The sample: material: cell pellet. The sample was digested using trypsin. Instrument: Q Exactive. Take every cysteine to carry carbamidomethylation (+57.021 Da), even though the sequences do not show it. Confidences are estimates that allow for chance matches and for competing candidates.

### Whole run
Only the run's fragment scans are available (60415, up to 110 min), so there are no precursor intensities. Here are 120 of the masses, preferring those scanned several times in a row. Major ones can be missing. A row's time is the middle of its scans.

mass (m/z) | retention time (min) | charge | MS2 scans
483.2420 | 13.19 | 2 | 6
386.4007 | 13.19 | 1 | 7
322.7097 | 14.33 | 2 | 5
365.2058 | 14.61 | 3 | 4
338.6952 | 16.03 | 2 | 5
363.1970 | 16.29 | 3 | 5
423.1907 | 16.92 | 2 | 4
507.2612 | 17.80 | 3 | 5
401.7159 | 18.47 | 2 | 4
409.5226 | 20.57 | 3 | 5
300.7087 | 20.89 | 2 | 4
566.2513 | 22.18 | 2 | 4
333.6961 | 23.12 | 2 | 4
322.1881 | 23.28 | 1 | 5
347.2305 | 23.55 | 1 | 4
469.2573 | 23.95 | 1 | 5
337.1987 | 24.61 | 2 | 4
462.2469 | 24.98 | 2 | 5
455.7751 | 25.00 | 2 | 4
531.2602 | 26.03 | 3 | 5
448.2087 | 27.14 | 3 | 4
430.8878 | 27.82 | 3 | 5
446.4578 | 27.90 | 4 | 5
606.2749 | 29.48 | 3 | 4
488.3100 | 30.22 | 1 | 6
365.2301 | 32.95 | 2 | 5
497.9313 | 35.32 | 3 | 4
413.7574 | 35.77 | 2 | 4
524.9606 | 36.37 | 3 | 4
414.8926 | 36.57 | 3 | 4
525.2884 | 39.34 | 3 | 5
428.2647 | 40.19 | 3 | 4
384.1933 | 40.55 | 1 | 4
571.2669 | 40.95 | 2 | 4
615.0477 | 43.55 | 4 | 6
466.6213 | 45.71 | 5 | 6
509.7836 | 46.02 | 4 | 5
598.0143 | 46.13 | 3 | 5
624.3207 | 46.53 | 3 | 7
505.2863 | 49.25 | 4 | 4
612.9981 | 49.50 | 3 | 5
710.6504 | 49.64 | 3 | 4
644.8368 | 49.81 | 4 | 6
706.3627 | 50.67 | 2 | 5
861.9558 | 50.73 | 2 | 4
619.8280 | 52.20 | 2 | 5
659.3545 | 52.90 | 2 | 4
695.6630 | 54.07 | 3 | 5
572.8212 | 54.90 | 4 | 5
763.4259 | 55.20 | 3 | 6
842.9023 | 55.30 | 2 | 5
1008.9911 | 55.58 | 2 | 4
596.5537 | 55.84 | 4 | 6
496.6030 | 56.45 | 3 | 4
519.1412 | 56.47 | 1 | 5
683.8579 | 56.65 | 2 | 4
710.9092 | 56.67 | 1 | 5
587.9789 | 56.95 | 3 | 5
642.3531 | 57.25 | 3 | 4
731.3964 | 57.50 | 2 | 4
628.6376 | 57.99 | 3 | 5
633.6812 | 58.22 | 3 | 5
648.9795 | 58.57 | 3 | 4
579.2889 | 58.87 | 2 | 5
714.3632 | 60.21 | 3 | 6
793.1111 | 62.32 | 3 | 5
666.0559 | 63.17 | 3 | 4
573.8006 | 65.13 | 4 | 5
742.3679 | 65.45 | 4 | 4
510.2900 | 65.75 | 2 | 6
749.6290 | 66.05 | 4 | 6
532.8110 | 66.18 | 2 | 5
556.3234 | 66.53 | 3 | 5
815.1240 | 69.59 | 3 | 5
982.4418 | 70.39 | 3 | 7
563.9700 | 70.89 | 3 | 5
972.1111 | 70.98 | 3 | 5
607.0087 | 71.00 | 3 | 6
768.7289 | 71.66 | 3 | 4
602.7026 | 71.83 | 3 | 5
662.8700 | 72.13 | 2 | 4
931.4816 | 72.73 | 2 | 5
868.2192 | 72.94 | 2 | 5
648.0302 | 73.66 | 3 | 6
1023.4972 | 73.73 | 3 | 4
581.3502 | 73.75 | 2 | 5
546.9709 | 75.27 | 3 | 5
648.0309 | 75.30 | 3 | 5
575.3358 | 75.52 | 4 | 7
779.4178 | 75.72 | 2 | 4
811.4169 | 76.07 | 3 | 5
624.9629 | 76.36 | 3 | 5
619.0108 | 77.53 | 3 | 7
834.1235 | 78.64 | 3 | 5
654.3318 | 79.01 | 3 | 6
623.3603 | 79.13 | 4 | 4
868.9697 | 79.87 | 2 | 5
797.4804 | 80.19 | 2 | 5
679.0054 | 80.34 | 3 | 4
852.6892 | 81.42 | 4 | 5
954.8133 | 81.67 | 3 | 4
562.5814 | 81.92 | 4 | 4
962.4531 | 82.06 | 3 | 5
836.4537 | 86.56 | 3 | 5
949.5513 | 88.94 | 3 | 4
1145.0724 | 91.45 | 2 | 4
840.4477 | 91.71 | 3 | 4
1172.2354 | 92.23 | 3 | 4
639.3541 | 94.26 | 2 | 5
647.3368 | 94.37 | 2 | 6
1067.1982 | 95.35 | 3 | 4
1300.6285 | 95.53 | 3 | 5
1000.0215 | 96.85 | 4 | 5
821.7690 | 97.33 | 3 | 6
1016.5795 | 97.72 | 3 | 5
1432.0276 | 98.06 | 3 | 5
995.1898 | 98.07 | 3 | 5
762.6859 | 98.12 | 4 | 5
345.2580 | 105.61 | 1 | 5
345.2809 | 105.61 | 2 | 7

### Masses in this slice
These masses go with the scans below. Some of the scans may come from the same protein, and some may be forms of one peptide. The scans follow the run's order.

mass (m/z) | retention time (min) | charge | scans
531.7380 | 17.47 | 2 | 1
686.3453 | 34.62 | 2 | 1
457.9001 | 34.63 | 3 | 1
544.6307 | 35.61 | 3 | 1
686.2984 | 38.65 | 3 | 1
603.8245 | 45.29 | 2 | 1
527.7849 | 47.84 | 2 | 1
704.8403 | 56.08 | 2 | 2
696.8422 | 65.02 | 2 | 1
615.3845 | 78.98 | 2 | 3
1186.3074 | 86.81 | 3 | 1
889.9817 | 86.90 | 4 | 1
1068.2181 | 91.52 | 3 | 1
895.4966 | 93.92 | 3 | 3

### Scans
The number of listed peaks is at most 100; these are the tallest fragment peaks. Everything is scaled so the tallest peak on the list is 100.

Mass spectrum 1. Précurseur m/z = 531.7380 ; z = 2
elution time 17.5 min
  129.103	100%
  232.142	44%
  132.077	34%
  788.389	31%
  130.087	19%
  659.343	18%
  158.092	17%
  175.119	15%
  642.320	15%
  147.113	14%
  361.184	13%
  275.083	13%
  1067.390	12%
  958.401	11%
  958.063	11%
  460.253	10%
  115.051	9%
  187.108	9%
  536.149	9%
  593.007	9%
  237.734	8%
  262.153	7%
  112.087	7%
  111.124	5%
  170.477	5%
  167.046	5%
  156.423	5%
Peak annotations: y2+ = 232.14; y7+ = 788.39; y6+ = 659.34; y1-NH3+ = 158.09; y1+ = 175.12; y6-NH3+ = 642.32; y3+ = 361.18; b2+ = 275.08; y4+ = 460.25; imm. R-NH3 = 112.09
Interpretation: NCEQAVEGR
Certainty: confident, 99%

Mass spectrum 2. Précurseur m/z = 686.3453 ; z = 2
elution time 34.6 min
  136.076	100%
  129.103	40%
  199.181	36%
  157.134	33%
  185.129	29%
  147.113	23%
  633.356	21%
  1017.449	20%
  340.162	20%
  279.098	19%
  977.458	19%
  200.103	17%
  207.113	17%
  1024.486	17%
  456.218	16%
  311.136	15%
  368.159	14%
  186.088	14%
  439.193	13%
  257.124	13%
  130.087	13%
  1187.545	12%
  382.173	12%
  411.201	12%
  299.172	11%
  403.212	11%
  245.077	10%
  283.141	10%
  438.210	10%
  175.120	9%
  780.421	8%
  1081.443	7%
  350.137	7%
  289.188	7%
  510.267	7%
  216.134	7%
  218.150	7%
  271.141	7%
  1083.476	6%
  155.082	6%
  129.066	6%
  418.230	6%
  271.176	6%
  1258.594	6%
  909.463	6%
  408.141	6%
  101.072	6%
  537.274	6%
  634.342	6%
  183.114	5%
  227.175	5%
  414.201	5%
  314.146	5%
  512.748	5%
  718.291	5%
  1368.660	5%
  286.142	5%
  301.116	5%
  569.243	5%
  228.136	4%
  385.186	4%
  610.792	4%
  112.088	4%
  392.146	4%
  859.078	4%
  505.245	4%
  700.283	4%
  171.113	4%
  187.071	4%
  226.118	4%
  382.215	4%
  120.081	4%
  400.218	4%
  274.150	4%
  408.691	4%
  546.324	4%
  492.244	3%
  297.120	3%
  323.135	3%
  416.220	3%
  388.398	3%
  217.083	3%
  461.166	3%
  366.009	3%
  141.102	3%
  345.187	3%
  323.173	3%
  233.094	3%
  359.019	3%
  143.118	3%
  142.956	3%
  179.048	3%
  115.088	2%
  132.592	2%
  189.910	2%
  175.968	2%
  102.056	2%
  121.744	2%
Peak annotations: imm. Y = 136.08; y1-H2O+ = 129.10; a2+ = 157.13; b2+ = 185.13; y1+ = 147.11; y6+ = 633.36; y9+ = 1024.49; y1-NH3+ = 130.09; y10+ = 1187.55; y7+ = 780.42; int. AYD = 350.14; y3+ = 289.19; y2+ = 218.15; y4+ = 418.23; y3-H2O+ = 271.18; y11+ = 1258.59; y8+ = 909.46; int. YDE = 408.14; y9++ = 512.75; int. DEF = 392.15; imm. F = 120.08; y4-H2O+ = 400.22; y5+ = 546.32; int. EFSK = 492.24; imm. E = 102.06
Interpretation: IAYDEFSKEAAK
Certainty: confident, 99%

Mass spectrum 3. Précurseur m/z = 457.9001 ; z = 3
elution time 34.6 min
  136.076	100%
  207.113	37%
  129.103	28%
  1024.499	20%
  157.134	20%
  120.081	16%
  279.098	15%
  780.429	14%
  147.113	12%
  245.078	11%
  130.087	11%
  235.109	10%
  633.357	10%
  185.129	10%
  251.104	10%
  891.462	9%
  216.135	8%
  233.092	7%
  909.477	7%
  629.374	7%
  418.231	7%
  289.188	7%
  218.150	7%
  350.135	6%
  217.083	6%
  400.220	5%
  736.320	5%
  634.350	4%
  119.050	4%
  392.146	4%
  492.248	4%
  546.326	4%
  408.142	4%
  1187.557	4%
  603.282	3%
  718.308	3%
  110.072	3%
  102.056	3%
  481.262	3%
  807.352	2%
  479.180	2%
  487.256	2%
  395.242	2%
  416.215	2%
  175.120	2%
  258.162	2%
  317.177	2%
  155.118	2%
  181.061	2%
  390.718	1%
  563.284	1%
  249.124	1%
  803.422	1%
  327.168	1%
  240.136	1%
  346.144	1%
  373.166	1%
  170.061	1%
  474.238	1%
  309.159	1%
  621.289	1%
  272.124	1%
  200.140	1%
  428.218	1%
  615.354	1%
Same neutral mass as scan 2, in a different charge state and at about the same time. Recurring here: that scan's y3+, y4+, y5+, y6+, y7+, y8+, y9+ and y10+.
Peak annotations: imm. Y = 136.08; int. AY-CO = 207.11; y1-H2O+ = 129.10; y9+ = 1024.50; a2+ = 157.13; imm. F = 120.08; int. YD = 279.10; y7+ = 780.43; y1+ = 147.11; int. DE = 245.08; y1-NH3+ = 130.09; int. AY = 235.11; y6+ = 633.36; b2+ = 185.13; int. YD-CO = 251.10; y8-H2O+ = 891.46; int. SK = 216.14; y8+ = 909.48; y4+ = 418.23; y3+ = 289.19; y2+ = 218.15; int. AYD = 350.14; int. DE-CO = 217.08; y4-H2O+ = 400.22; int. DEF = 392.15; int. EFSK = 492.25; y5+ = 546.33; int. YDE = 408.14; y10+ = 1187.56; imm. E = 102.06; int. AYDE = 479.18; int. SKEA = 416.22; y7++ = 390.72; y11-NH3++ = 621.29; int. EAA = 272.12; y2-H2O+ = 200.14; y6-H2O+ = 615.35
Interpretation: IAYDEFSKEAAK
Certainty: confident, 99%

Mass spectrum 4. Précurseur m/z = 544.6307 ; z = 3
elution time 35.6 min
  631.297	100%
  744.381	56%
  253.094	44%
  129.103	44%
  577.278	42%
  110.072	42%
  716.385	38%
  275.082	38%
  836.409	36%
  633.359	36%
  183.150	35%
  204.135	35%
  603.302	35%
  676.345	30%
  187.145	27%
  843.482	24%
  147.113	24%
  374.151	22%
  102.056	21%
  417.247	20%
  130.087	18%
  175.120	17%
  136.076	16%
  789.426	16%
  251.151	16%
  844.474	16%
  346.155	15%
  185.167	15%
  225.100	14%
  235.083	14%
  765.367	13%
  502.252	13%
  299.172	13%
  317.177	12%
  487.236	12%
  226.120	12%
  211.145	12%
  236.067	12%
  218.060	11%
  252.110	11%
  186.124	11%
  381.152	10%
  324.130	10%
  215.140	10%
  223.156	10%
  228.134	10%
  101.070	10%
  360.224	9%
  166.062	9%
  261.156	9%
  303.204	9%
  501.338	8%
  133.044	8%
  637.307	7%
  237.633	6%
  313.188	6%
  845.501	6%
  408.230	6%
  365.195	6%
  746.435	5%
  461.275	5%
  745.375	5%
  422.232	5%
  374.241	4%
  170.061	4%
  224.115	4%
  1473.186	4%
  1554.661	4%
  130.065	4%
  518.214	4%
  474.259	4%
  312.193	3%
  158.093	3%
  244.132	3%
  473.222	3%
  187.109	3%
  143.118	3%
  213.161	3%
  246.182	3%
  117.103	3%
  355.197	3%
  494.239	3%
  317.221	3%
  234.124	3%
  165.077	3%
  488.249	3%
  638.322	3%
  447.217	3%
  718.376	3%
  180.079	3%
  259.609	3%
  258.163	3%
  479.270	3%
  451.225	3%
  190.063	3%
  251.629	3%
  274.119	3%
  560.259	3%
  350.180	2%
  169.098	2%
Peak annotations: b5+ = 631.30; b6+ = 744.38; y1-H2O+ = 129.10; y6+ = 577.28; imm. H = 110.07; a6+ = 716.39; int. CGG = 275.08; y2+ = 204.14; a5+ = 603.30; y7+ = 676.35; y1+ = 147.11; int. VCGG = 374.15; imm. E = 102.06; y5+ = 417.25; y1-NH3+ = 130.09; y8+ = 789.43; b2+ = 251.15; b4+ = 502.25; y2-H2O+ = 186.12; int. NHE = 381.15; a2+ = 223.16; y4+ = 360.22; y3+ = 303.20; imm. C(cam) = 133.04; b3+ = 365.20; b7++ = 422.23; int. HNHE = 518.21; a4+ = 474.26; y2-NH3+ = 187.11; int. NHEI = 494.24; b4++ = 251.63
Interpretation: LHNHEIVLVCGGVGK
Certainty: confident, 99%
Likely also present: DHAQWFER/2 at m/z 544.75, with y1+ = 175.12; b2+ = 253.09; b3+ = 324.13; y4+ = 637.31; y5+ = 765.37; y6+ = 836.41

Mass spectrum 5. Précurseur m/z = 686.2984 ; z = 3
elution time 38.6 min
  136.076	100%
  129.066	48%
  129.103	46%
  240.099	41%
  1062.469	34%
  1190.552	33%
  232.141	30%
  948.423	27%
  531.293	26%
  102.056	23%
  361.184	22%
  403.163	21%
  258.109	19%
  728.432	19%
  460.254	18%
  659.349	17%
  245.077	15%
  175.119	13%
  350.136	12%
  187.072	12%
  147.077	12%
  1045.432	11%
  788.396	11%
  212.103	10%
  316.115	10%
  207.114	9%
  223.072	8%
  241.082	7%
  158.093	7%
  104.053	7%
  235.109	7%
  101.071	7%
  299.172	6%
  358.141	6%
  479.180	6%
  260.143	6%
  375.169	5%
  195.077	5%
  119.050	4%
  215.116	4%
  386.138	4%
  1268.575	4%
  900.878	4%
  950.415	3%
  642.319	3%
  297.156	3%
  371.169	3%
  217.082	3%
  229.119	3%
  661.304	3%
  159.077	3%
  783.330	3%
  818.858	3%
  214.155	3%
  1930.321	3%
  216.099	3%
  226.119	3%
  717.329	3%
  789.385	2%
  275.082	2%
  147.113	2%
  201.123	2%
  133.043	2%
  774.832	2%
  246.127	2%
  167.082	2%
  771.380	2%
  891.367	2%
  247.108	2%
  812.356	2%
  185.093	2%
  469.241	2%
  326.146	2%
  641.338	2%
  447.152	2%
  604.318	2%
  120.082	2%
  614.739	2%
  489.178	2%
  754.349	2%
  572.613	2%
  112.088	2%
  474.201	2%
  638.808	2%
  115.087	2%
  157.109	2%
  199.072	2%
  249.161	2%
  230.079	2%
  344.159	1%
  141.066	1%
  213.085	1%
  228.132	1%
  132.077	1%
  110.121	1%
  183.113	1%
Compared with scan 1, the neutral mass is about 994.41 Da heavier. The peaks in common include scan 1's y1+, y2+, y3+, y4+, y6+ and y7+.
Peak annotations: imm. Y = 136.08; b2-H2O+ = 240.10; y9+ = 1062.47; y10+ = 1190.55; y2+ = 232.14; y8+ = 948.42; y5+ = 531.29; a1+ = 102.06; y3+ = 361.18; b3-H2O+ = 403.16; b2+ = 258.11; y4+ = 460.25; y6+ = 659.35; int. DE = 245.08; y1+ = 175.12; int. YAD = 350.14; int. AD = 187.07; y9-NH3+ = 1045.43; y7+ = 788.40; int. ADE = 316.12; int. YA-CO = 207.11; b2-NH3+ = 241.08; y1-NH3+ = 158.09; imm. M = 104.05; int. YA = 235.11; imm. Q = 101.07; int. QAV = 299.17; int. YADE = 479.18; int. MK = 260.14; y2-NH3+ = 215.12; y6-NH3+ = 642.32; int. DE-CO = 217.08; int. VE = 229.12; y11++ = 661.30; int. AD-CO = 159.08; y14++ = 818.86; int. NC = 275.08; int. VE-CO = 201.12; imm. C(cam) = 133.04; y13-NH3++ = 774.83; y6-H2O+ = 641.34; int. ADEM = 447.15; int. CEQA = 489.18; imm. R-NH3 = 112.09; b4-H2O+ = 474.20; y1-H2O+ = 157.11; y3-NH3+ = 344.16
Interpretation: EQYADEMKNCEQAVEGR
Certainty: confident, 99%

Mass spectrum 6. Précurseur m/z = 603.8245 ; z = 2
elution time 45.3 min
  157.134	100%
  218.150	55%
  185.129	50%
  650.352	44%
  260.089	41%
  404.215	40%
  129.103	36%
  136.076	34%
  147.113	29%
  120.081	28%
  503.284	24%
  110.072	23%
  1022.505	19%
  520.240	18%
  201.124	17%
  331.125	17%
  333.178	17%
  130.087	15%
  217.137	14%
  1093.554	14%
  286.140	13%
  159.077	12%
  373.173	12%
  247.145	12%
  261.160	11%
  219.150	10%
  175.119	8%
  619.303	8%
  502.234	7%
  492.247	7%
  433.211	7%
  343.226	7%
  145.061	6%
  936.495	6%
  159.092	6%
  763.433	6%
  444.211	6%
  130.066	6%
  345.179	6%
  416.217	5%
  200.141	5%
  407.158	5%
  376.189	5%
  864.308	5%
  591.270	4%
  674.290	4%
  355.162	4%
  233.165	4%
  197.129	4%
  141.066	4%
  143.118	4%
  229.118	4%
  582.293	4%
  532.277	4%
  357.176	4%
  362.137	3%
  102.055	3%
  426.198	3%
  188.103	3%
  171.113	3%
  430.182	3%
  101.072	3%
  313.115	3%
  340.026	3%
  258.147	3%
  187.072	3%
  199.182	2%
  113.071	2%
Peak annotations: a2+ = 157.13; y2+ = 218.15; b2+ = 185.13; y6+ = 650.35; int. SGD = 260.09; y4+ = 404.22; y1-H2O+ = 129.10; y1+ = 147.11; imm. F = 120.08; y5+ = 503.28; y2-NH3+ = 201.12; int. ASGD = 331.13; y3+ = 333.18; y1-NH3+ = 130.09; y11+ = 1093.55; int. GDI = 286.14; int. AS = 159.08; int. SGDI = 373.17; int. FV = 247.15; int. IF = 261.16; int. FV-CO = 219.15; int. GDIF = 433.21; int. SG = 145.06; y7+ = 763.43; b5+ = 444.21; a5+ = 416.22; y2-H2O+ = 200.14; int. DIF = 376.19; int. IF-CO = 233.17; int. AS-H2O = 141.07; int. VA-CO = 143.12; int. DI = 229.12; int. VADA = 357.18; b5-H2O+ = 426.20; int. VA = 171.11; int. AD = 187.07
Interpretation: IASGDIFVADAK
Certainty: confident, 99%

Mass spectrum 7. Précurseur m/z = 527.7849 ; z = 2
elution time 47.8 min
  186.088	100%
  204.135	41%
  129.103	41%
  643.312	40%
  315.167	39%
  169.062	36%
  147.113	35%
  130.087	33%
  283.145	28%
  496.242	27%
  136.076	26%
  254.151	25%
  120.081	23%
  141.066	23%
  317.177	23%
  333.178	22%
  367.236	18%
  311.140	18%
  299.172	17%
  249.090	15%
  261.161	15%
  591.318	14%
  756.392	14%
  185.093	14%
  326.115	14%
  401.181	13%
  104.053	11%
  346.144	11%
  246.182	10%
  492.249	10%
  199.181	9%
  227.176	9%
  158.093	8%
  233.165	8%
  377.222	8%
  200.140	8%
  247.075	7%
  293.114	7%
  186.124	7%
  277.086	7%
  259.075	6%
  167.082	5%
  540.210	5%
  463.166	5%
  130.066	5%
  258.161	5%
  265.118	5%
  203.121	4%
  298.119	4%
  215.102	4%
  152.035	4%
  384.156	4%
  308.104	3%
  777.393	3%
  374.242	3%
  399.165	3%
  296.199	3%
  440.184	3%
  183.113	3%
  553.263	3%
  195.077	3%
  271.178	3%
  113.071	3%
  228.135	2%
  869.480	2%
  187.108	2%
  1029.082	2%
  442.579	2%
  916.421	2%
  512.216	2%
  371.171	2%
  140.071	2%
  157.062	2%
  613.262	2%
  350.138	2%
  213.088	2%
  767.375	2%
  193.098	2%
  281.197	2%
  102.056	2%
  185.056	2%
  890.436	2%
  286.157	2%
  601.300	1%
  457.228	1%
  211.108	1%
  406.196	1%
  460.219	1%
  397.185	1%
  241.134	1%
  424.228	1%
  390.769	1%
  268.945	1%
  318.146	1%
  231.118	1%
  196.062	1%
Peak annotations: b2+ = 186.09; y2+ = 204.14; y1-H2O+ = 129.10; y5+ = 643.31; y3-H2O+ = 315.17; b2-NH3+ = 169.06; y1+ = 147.11; y1-NH3+ = 130.09; int. FY-CO = 283.15; y4+ = 496.24; imm. Y = 136.08; imm. F = 120.08; y3+ = 333.18; int. FY = 311.14; b3+ = 299.17; int. IF = 261.16; y6+ = 756.39; int. LI-CO = 199.18; int. LI = 227.18; a2+ = 158.09; int. IF-CO = 233.17; int. NL-CO = 200.14; int. YE = 293.11; y2-H2O+ = 186.12; int. YE-CO = 265.12; int. FYE = 440.18; a3+ = 271.18; int. NL = 228.14; y7+ = 869.48; y2-NH3+ = 187.11; int. YEG = 350.14; imm. E = 102.06; b8-H2O+ = 890.44; int. IFY = 424.23
Interpretation: ANLIFYEGK
Certainty: confident, 99%
Likely also present: M(ox)EWVDMVK/2 at m/z 527.24, with y2+ = 246.18; b2+ = 277.09; y3+ = 377.22; b3+ = 463.17; y4+ = 492.25; y5+ = 591.32

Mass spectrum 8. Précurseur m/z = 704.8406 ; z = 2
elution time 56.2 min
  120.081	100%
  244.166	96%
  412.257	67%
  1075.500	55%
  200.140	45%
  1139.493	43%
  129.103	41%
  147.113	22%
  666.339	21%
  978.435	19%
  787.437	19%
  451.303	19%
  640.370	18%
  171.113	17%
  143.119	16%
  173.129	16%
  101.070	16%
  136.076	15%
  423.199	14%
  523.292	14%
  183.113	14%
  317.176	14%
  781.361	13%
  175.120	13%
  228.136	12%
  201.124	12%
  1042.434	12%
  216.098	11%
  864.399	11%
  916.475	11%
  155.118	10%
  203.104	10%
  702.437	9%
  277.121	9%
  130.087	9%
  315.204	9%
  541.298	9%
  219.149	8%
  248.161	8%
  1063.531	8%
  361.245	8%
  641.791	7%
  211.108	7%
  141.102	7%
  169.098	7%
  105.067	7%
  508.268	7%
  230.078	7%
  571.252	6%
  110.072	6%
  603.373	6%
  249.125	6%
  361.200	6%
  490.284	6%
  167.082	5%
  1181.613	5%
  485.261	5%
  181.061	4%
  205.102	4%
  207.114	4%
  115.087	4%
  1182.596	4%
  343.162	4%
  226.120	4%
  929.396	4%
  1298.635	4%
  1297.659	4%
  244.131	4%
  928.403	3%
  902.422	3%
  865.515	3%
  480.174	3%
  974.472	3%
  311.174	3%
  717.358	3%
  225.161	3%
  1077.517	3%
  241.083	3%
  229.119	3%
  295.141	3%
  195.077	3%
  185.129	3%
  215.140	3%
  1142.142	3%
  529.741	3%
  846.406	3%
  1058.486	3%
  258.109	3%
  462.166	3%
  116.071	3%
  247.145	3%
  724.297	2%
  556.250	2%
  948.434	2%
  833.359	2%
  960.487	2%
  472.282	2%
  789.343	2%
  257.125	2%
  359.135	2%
Peak annotations: imm. F = 120.08; y9-CH4SO+ = 1075.50; y9+ = 1139.49; y5+ = 666.34; b2+ = 171.11; a2+ = 143.12; y6+ = 781.36; y1+ = 175.12; y8+ = 1042.43; y7-CH4SO+ = 864.40; y3+ = 508.27; y2+ = 361.20; y7+ = 928.40; int. VPN = 311.17
Interpretation: GLVPNM(ox)DSAFWR
Certainty: confident, 99%
Likely also present: ISQENDKSFFEFVEPAPK/3 at m/z 704.68, with y1+ = 147.11; b2+ = 201.12; y2+ = 244.17; y3+ = 315.20; y4+ = 412.26; y5+ = 541.30; y6+ = 640.37; y7+ = 787.44; b8+ = 902.42; y8+ = 916.48; y11+ = 1297.66

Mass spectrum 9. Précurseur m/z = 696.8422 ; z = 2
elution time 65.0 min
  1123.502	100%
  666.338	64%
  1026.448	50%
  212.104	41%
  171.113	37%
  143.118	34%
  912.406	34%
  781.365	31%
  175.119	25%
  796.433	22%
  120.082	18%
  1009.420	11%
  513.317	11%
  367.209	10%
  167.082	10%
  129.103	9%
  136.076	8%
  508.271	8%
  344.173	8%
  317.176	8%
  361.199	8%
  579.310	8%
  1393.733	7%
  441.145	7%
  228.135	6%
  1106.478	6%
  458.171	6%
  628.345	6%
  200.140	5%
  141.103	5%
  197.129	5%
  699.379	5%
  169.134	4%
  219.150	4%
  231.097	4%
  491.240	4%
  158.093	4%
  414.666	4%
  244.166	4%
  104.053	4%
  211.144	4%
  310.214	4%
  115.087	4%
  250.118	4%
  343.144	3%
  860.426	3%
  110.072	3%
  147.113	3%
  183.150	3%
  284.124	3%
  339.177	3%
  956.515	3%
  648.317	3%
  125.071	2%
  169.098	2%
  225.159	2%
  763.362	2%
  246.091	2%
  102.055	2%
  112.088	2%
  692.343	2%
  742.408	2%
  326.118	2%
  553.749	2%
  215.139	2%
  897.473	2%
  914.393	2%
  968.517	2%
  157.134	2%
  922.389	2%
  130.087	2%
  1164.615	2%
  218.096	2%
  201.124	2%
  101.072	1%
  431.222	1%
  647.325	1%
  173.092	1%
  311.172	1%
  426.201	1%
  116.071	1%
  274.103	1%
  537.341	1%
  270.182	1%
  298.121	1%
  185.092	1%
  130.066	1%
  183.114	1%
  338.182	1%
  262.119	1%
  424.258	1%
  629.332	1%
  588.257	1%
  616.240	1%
Against scan 8, this peptide measures about 16.00 Da lighter. Shared peaks include that scan's b2+, y1+, y2+, y3+, y5+ and y6+. Shifted by that mass: that scan's y7+ to 912.41, y8+ to 1026.45, y9+ to 1123.50.
Peak annotations: y9+ = 1123.50; y5+ = 666.34; y8+ = 1026.45; int. PN = 212.10; b2+ = 171.11; a2+ = 143.12; y7+ = 912.41; y6+ = 781.37; y1+ = 175.12; imm. F = 120.08; y8-NH3+ = 1009.42; y3+ = 508.27; y2-NH3+ = 344.17; y2+ = 361.20; y4+ = 579.31; y9-NH3+ = 1106.48; int. PNMD = 458.17; int. VP = 197.13; int. VP-CO = 169.13; y3-NH3+ = 491.24; y1-NH3+ = 158.09; imm. M = 104.05; int. LVP = 310.21; int. PNM = 343.14; y6-H2O+ = 763.36; int. NM = 246.09; imm. R-NH3 = 112.09; int. NM-CO = 218.10; int. VPN = 311.17; int. DSA = 274.10; b3+ = 270.18; int. LVPN = 424.26; int. PNMDSA = 616.24
Interpretation: GLVPNMDSAFWR
Certainty: confident, 99%

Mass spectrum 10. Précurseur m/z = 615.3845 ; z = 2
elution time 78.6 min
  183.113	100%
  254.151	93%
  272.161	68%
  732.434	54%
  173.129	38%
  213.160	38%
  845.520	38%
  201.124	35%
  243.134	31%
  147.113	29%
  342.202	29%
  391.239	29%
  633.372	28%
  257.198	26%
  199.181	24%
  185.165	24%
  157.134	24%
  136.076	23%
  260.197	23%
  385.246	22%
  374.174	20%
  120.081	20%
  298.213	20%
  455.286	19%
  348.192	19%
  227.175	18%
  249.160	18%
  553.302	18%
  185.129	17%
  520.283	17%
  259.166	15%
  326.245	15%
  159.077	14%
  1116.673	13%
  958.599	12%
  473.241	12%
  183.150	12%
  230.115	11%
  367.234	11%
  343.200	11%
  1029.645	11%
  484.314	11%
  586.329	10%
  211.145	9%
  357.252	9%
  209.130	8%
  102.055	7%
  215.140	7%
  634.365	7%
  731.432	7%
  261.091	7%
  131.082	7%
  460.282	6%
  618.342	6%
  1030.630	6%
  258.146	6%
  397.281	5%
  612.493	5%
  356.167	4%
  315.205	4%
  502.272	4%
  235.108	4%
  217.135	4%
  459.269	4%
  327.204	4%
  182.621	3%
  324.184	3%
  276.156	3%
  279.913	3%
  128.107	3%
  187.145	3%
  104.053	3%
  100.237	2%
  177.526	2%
Peak annotations: b2-H2O+ = 183.11; b3-H2O+ = 254.15; b3+ = 272.16; y6+ = 732.43; a2+ = 173.13; int. IV = 213.16; y7+ = 845.52; b2+ = 201.12; int. LE = 243.13; y1+ = 147.11; int. VLE = 342.20; y3+ = 391.24; y5+ = 633.37; int. LI-CO = 199.18; int. IV-CO = 185.17; int. AL-CO = 157.13; y2+ = 260.20; b4+ = 385.25; int. LEM = 374.17; int. ALI = 298.21; int. IVLE = 455.29; int. LI = 227.18; int. AL = 185.13; y4+ = 520.28; int. LIV = 326.25; int. SA = 159.08; y10+ = 1116.67; y8+ = 958.60; int. VLEM = 473.24; b4-H2O+ = 367.23; y9+ = 1029.65; a4+ = 357.25; imm. E = 102.06; int. LE-CO = 215.14; int. EM = 261.09; int. SA-CO = 131.08; int. ALIV = 397.28; int. LEM-H2O = 356.17; y4-H2O+ = 502.27; imm. M = 104.05
Interpretation: ISALIVLEMLK
Certainty: confident, 99%

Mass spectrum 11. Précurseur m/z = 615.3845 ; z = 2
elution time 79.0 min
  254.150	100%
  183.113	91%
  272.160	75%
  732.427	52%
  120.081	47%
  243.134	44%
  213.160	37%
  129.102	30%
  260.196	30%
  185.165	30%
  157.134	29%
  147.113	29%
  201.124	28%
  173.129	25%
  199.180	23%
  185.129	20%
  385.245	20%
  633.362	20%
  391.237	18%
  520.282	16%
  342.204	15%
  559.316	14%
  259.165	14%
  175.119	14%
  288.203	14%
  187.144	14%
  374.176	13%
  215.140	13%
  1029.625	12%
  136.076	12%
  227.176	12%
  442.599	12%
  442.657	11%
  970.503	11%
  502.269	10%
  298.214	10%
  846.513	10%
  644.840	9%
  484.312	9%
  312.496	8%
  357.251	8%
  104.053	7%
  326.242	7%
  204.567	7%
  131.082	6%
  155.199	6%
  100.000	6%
Same precursor as scan 10 and at about the same time. The peaks in common include scan 10's b4+, y1+, y2+, y3+, y4+, y5+, y6+ and y9+.
Peak annotations: b3-H2O+ = 254.15; b2-H2O+ = 183.11; b3+ = 272.16; y6+ = 732.43; int. LE = 243.13; int. IV = 213.16; y1-H2O+ = 129.10; y2+ = 260.20; int. IV-CO = 185.17; int. AL-CO = 157.13; y1+ = 147.11; b2+ = 201.12; a2+ = 173.13; int. LI-CO = 199.18; int. AL = 185.13; b4+ = 385.25; y5+ = 633.36; y3+ = 391.24; y4+ = 520.28; int. VLE = 342.20; int. LEM = 374.18; int. LE-CO = 215.14; y9+ = 1029.63; int. LI = 227.18; y4-H2O+ = 502.27; int. ALI = 298.21; a4+ = 357.25; imm. M = 104.05; int. LIV = 326.24
Interpretation: ISALIVLEMLK
Certainty: confident, 99%

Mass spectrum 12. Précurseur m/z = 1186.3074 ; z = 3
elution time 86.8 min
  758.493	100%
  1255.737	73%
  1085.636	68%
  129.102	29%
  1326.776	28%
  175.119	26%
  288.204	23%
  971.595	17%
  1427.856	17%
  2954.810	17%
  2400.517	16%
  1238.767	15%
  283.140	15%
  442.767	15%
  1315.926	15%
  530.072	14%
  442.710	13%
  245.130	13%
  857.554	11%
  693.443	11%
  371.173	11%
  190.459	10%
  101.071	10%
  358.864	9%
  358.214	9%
Peak annotations: y6+ = 758.49; y11+ = 1255.74; y9+ = 1085.64; y12+ = 1326.78; y1+ = 175.12; y2+ = 288.20; y8+ = 971.60; y13+ = 1427.86; y7+ = 857.55; int. PLC = 371.17; imm. Q = 101.07
Interpretation: IIKEFEPLCVEMEGAAIAQTAAVNNVPFIILR
Certainty: probable, 90%

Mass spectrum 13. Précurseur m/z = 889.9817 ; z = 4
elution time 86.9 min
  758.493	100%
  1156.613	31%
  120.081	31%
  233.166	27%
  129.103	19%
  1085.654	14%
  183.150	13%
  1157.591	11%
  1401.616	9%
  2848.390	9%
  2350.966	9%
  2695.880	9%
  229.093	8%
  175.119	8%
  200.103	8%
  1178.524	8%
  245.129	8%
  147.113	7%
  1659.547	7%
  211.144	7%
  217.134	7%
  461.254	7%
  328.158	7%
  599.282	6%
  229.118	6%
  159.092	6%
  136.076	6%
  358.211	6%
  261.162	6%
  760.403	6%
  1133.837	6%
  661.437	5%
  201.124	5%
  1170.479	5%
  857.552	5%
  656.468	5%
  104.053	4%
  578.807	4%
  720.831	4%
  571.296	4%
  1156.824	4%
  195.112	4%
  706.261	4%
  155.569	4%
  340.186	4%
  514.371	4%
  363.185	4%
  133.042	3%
The same neutral mass as scan 12, at another charge and at about the same time. Recurring here: that scan's y1+, y6+, y7+ and y9+.
Peak annotations: y6+ = 758.49; imm. F = 120.08; y9+ = 1085.65; y1+ = 175.12; int. GAA = 200.10; int. PLCVE = 599.28; int. PFI = 358.21; y5+ = 661.44; y7+ = 857.55; imm. M = 104.05; int. EPL = 340.19; y4+ = 514.37; imm. C(cam) = 133.04
Interpretation: IIKEFEPLCVEMEGAAIAQTAAVNNVPFIILR
Certainty: possible, 60%

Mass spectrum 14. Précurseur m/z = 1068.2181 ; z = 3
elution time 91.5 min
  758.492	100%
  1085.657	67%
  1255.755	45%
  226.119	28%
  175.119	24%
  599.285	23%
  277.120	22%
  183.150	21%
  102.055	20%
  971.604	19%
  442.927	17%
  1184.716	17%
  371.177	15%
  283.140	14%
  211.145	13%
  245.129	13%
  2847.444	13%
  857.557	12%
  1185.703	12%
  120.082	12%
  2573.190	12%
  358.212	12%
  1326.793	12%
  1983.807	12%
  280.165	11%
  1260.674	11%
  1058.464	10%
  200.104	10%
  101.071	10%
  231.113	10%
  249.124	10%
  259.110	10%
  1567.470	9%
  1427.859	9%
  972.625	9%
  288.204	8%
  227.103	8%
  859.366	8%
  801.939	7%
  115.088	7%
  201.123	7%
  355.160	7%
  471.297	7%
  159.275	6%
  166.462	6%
Against scan 12, the neutral mass is about 354.27 Da lighter. Recurring here: that scan's y1+, y2+, y6+, y7+, y8+, y9+, y11+ and y12+.
Peak annotations: y6+ = 758.49; y9+ = 1085.66; y11+ = 1255.76; y1+ = 175.12; int. PLCVE = 599.29; b2+ = 277.12; int. PL-CO = 183.15; a1+ = 102.06; y8+ = 971.60; y10+ = 1184.72; int. PLC = 371.18; int. PL = 211.15; int. PF = 245.13; y7+ = 857.56; imm. F = 120.08; int. PFI = 358.21; y12+ = 1326.79; int. AQ = 200.10; imm. Q = 101.07; a2+ = 249.12; b2-H2O+ = 259.11; y2+ = 288.20; int. EP = 227.10; int. PFII = 471.30
Interpretation: EFEPLCVEMEGAAIAQTAAVNNVPFIILR
Certainty: probable, 90%

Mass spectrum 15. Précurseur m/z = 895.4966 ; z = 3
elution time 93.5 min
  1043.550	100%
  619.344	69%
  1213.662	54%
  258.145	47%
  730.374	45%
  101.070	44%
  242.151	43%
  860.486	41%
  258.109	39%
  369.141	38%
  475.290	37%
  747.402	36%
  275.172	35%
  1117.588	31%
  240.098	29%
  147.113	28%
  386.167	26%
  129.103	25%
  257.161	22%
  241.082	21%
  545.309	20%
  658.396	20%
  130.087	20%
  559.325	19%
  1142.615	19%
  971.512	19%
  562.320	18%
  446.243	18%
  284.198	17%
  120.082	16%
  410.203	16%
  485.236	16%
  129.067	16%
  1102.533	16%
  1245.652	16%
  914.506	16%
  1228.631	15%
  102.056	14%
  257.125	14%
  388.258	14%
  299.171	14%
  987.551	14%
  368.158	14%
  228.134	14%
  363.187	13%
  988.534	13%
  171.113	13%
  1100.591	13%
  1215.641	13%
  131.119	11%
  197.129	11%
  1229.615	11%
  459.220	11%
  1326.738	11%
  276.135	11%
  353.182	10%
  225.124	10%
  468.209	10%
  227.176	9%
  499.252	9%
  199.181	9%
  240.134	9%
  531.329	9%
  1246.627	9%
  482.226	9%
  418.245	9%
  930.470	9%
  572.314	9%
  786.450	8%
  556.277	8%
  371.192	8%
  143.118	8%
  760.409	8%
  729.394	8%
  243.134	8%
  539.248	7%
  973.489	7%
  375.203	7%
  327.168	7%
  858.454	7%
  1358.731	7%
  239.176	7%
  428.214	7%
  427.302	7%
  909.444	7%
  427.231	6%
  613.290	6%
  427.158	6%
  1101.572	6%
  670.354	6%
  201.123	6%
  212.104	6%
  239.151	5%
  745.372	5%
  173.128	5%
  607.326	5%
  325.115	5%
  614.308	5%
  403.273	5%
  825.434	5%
Peak annotations: b10+ = 1043.55; y6+ = 619.34; b12+ = 1213.66; y2-NH3+ = 258.15; y7-NH3+ = 730.37; imm. Q = 101.07; int. IQ = 242.15; y8+ = 860.49; int. QE = 258.11; y4+ = 475.29; y7+ = 747.40; y2+ = 275.17; y10+ = 1117.59; int. QE-H2O = 240.10; y1+ = 147.11; int. QQE = 386.17; y1-H2O+ = 129.10; y2-H2O+ = 257.16; b7+ = 658.40; y1-NH3+ = 130.09; b6+ = 559.33; b11+ = 1142.62; y9-NH3+ = 971.51; y5+ = 562.32; b3+ = 284.20; imm. F = 120.08; int. VQQE = 485.24; int. GA = 129.07; y11+ = 1245.65; b9+ = 914.51; y11-NH3+ = 1228.63; imm. E = 102.06; int. QQ = 257.13; y3+ = 388.26; int. AVQ = 299.17; int. QQE-H2O = 368.16; int. VQ = 228.13; b2+ = 171.11; b13+ = 1326.74; int. FGA = 276.14; int. IQE-H2O = 353.18; int. LI = 227.18; int. IQEQ = 499.25; int. LI-CO = 199.18; a6+ = 531.33; b8+ = 786.45; int. IQE = 371.19; a2+ = 143.12; y7-H2O+ = 729.39; int. GIFG = 375.20; y12+ = 1358.73; int. QEVA = 428.21; int. AVQQ = 427.23; int. SI = 201.12; int. SI-CO = 173.13
Interpretation: IGIFGAVQQEVALIQEQLQGSSIQK
Certainty: confident, 99%

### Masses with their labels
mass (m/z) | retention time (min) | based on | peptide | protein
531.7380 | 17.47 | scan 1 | NCEQAVEGR | mtnN
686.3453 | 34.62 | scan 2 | IAYDEFSKEAAK | mtnN
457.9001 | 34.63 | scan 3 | IAYDEFSKEAAK | mtnN
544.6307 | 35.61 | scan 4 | LHNHEIVLVCGGVGK | mtnN
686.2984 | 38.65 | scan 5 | EQYADEMKNCEQAVEGR | mtnN
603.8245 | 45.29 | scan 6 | IASGDIFVADAK | mtnN
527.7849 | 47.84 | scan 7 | ANLIFYEGK | mtnN
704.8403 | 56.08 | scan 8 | GLVPNM(ox)DSAFWR | mtnN
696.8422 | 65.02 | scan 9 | GLVPNMDSAFWR | mtnN
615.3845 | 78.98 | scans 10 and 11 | ISALIVLEMLK | mtnN
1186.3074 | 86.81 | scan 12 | IIKEFEPLCVEMEGAAIAQTAAVNNVPFIILR | mtnN
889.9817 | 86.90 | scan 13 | IIKEFEPLCVEMEGAAIAQTAAVNNVPFIILR (uncertain) | mtnN, if the peptide is right
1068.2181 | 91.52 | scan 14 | EFEPLCVEMEGAAIAQTAAVNNVPFIILR | mtnN
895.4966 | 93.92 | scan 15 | IGIFGAVQQEVALIQEQLQGSSIQK | mtnN

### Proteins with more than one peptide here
- Scans 1, 2, 3, 4, 5, 6, 7, 8, 9, 10, 11, 12, 14 and 15: 11 peptides of adenosylhomocysteine nucleosidase (mtnN, A0A0B7H290, Treponema phagedenis). These scans cover residues 40-88, 146-157, 175-203, 208-239 and 253-275 of its 277 residues. Scan 13 may belong here too.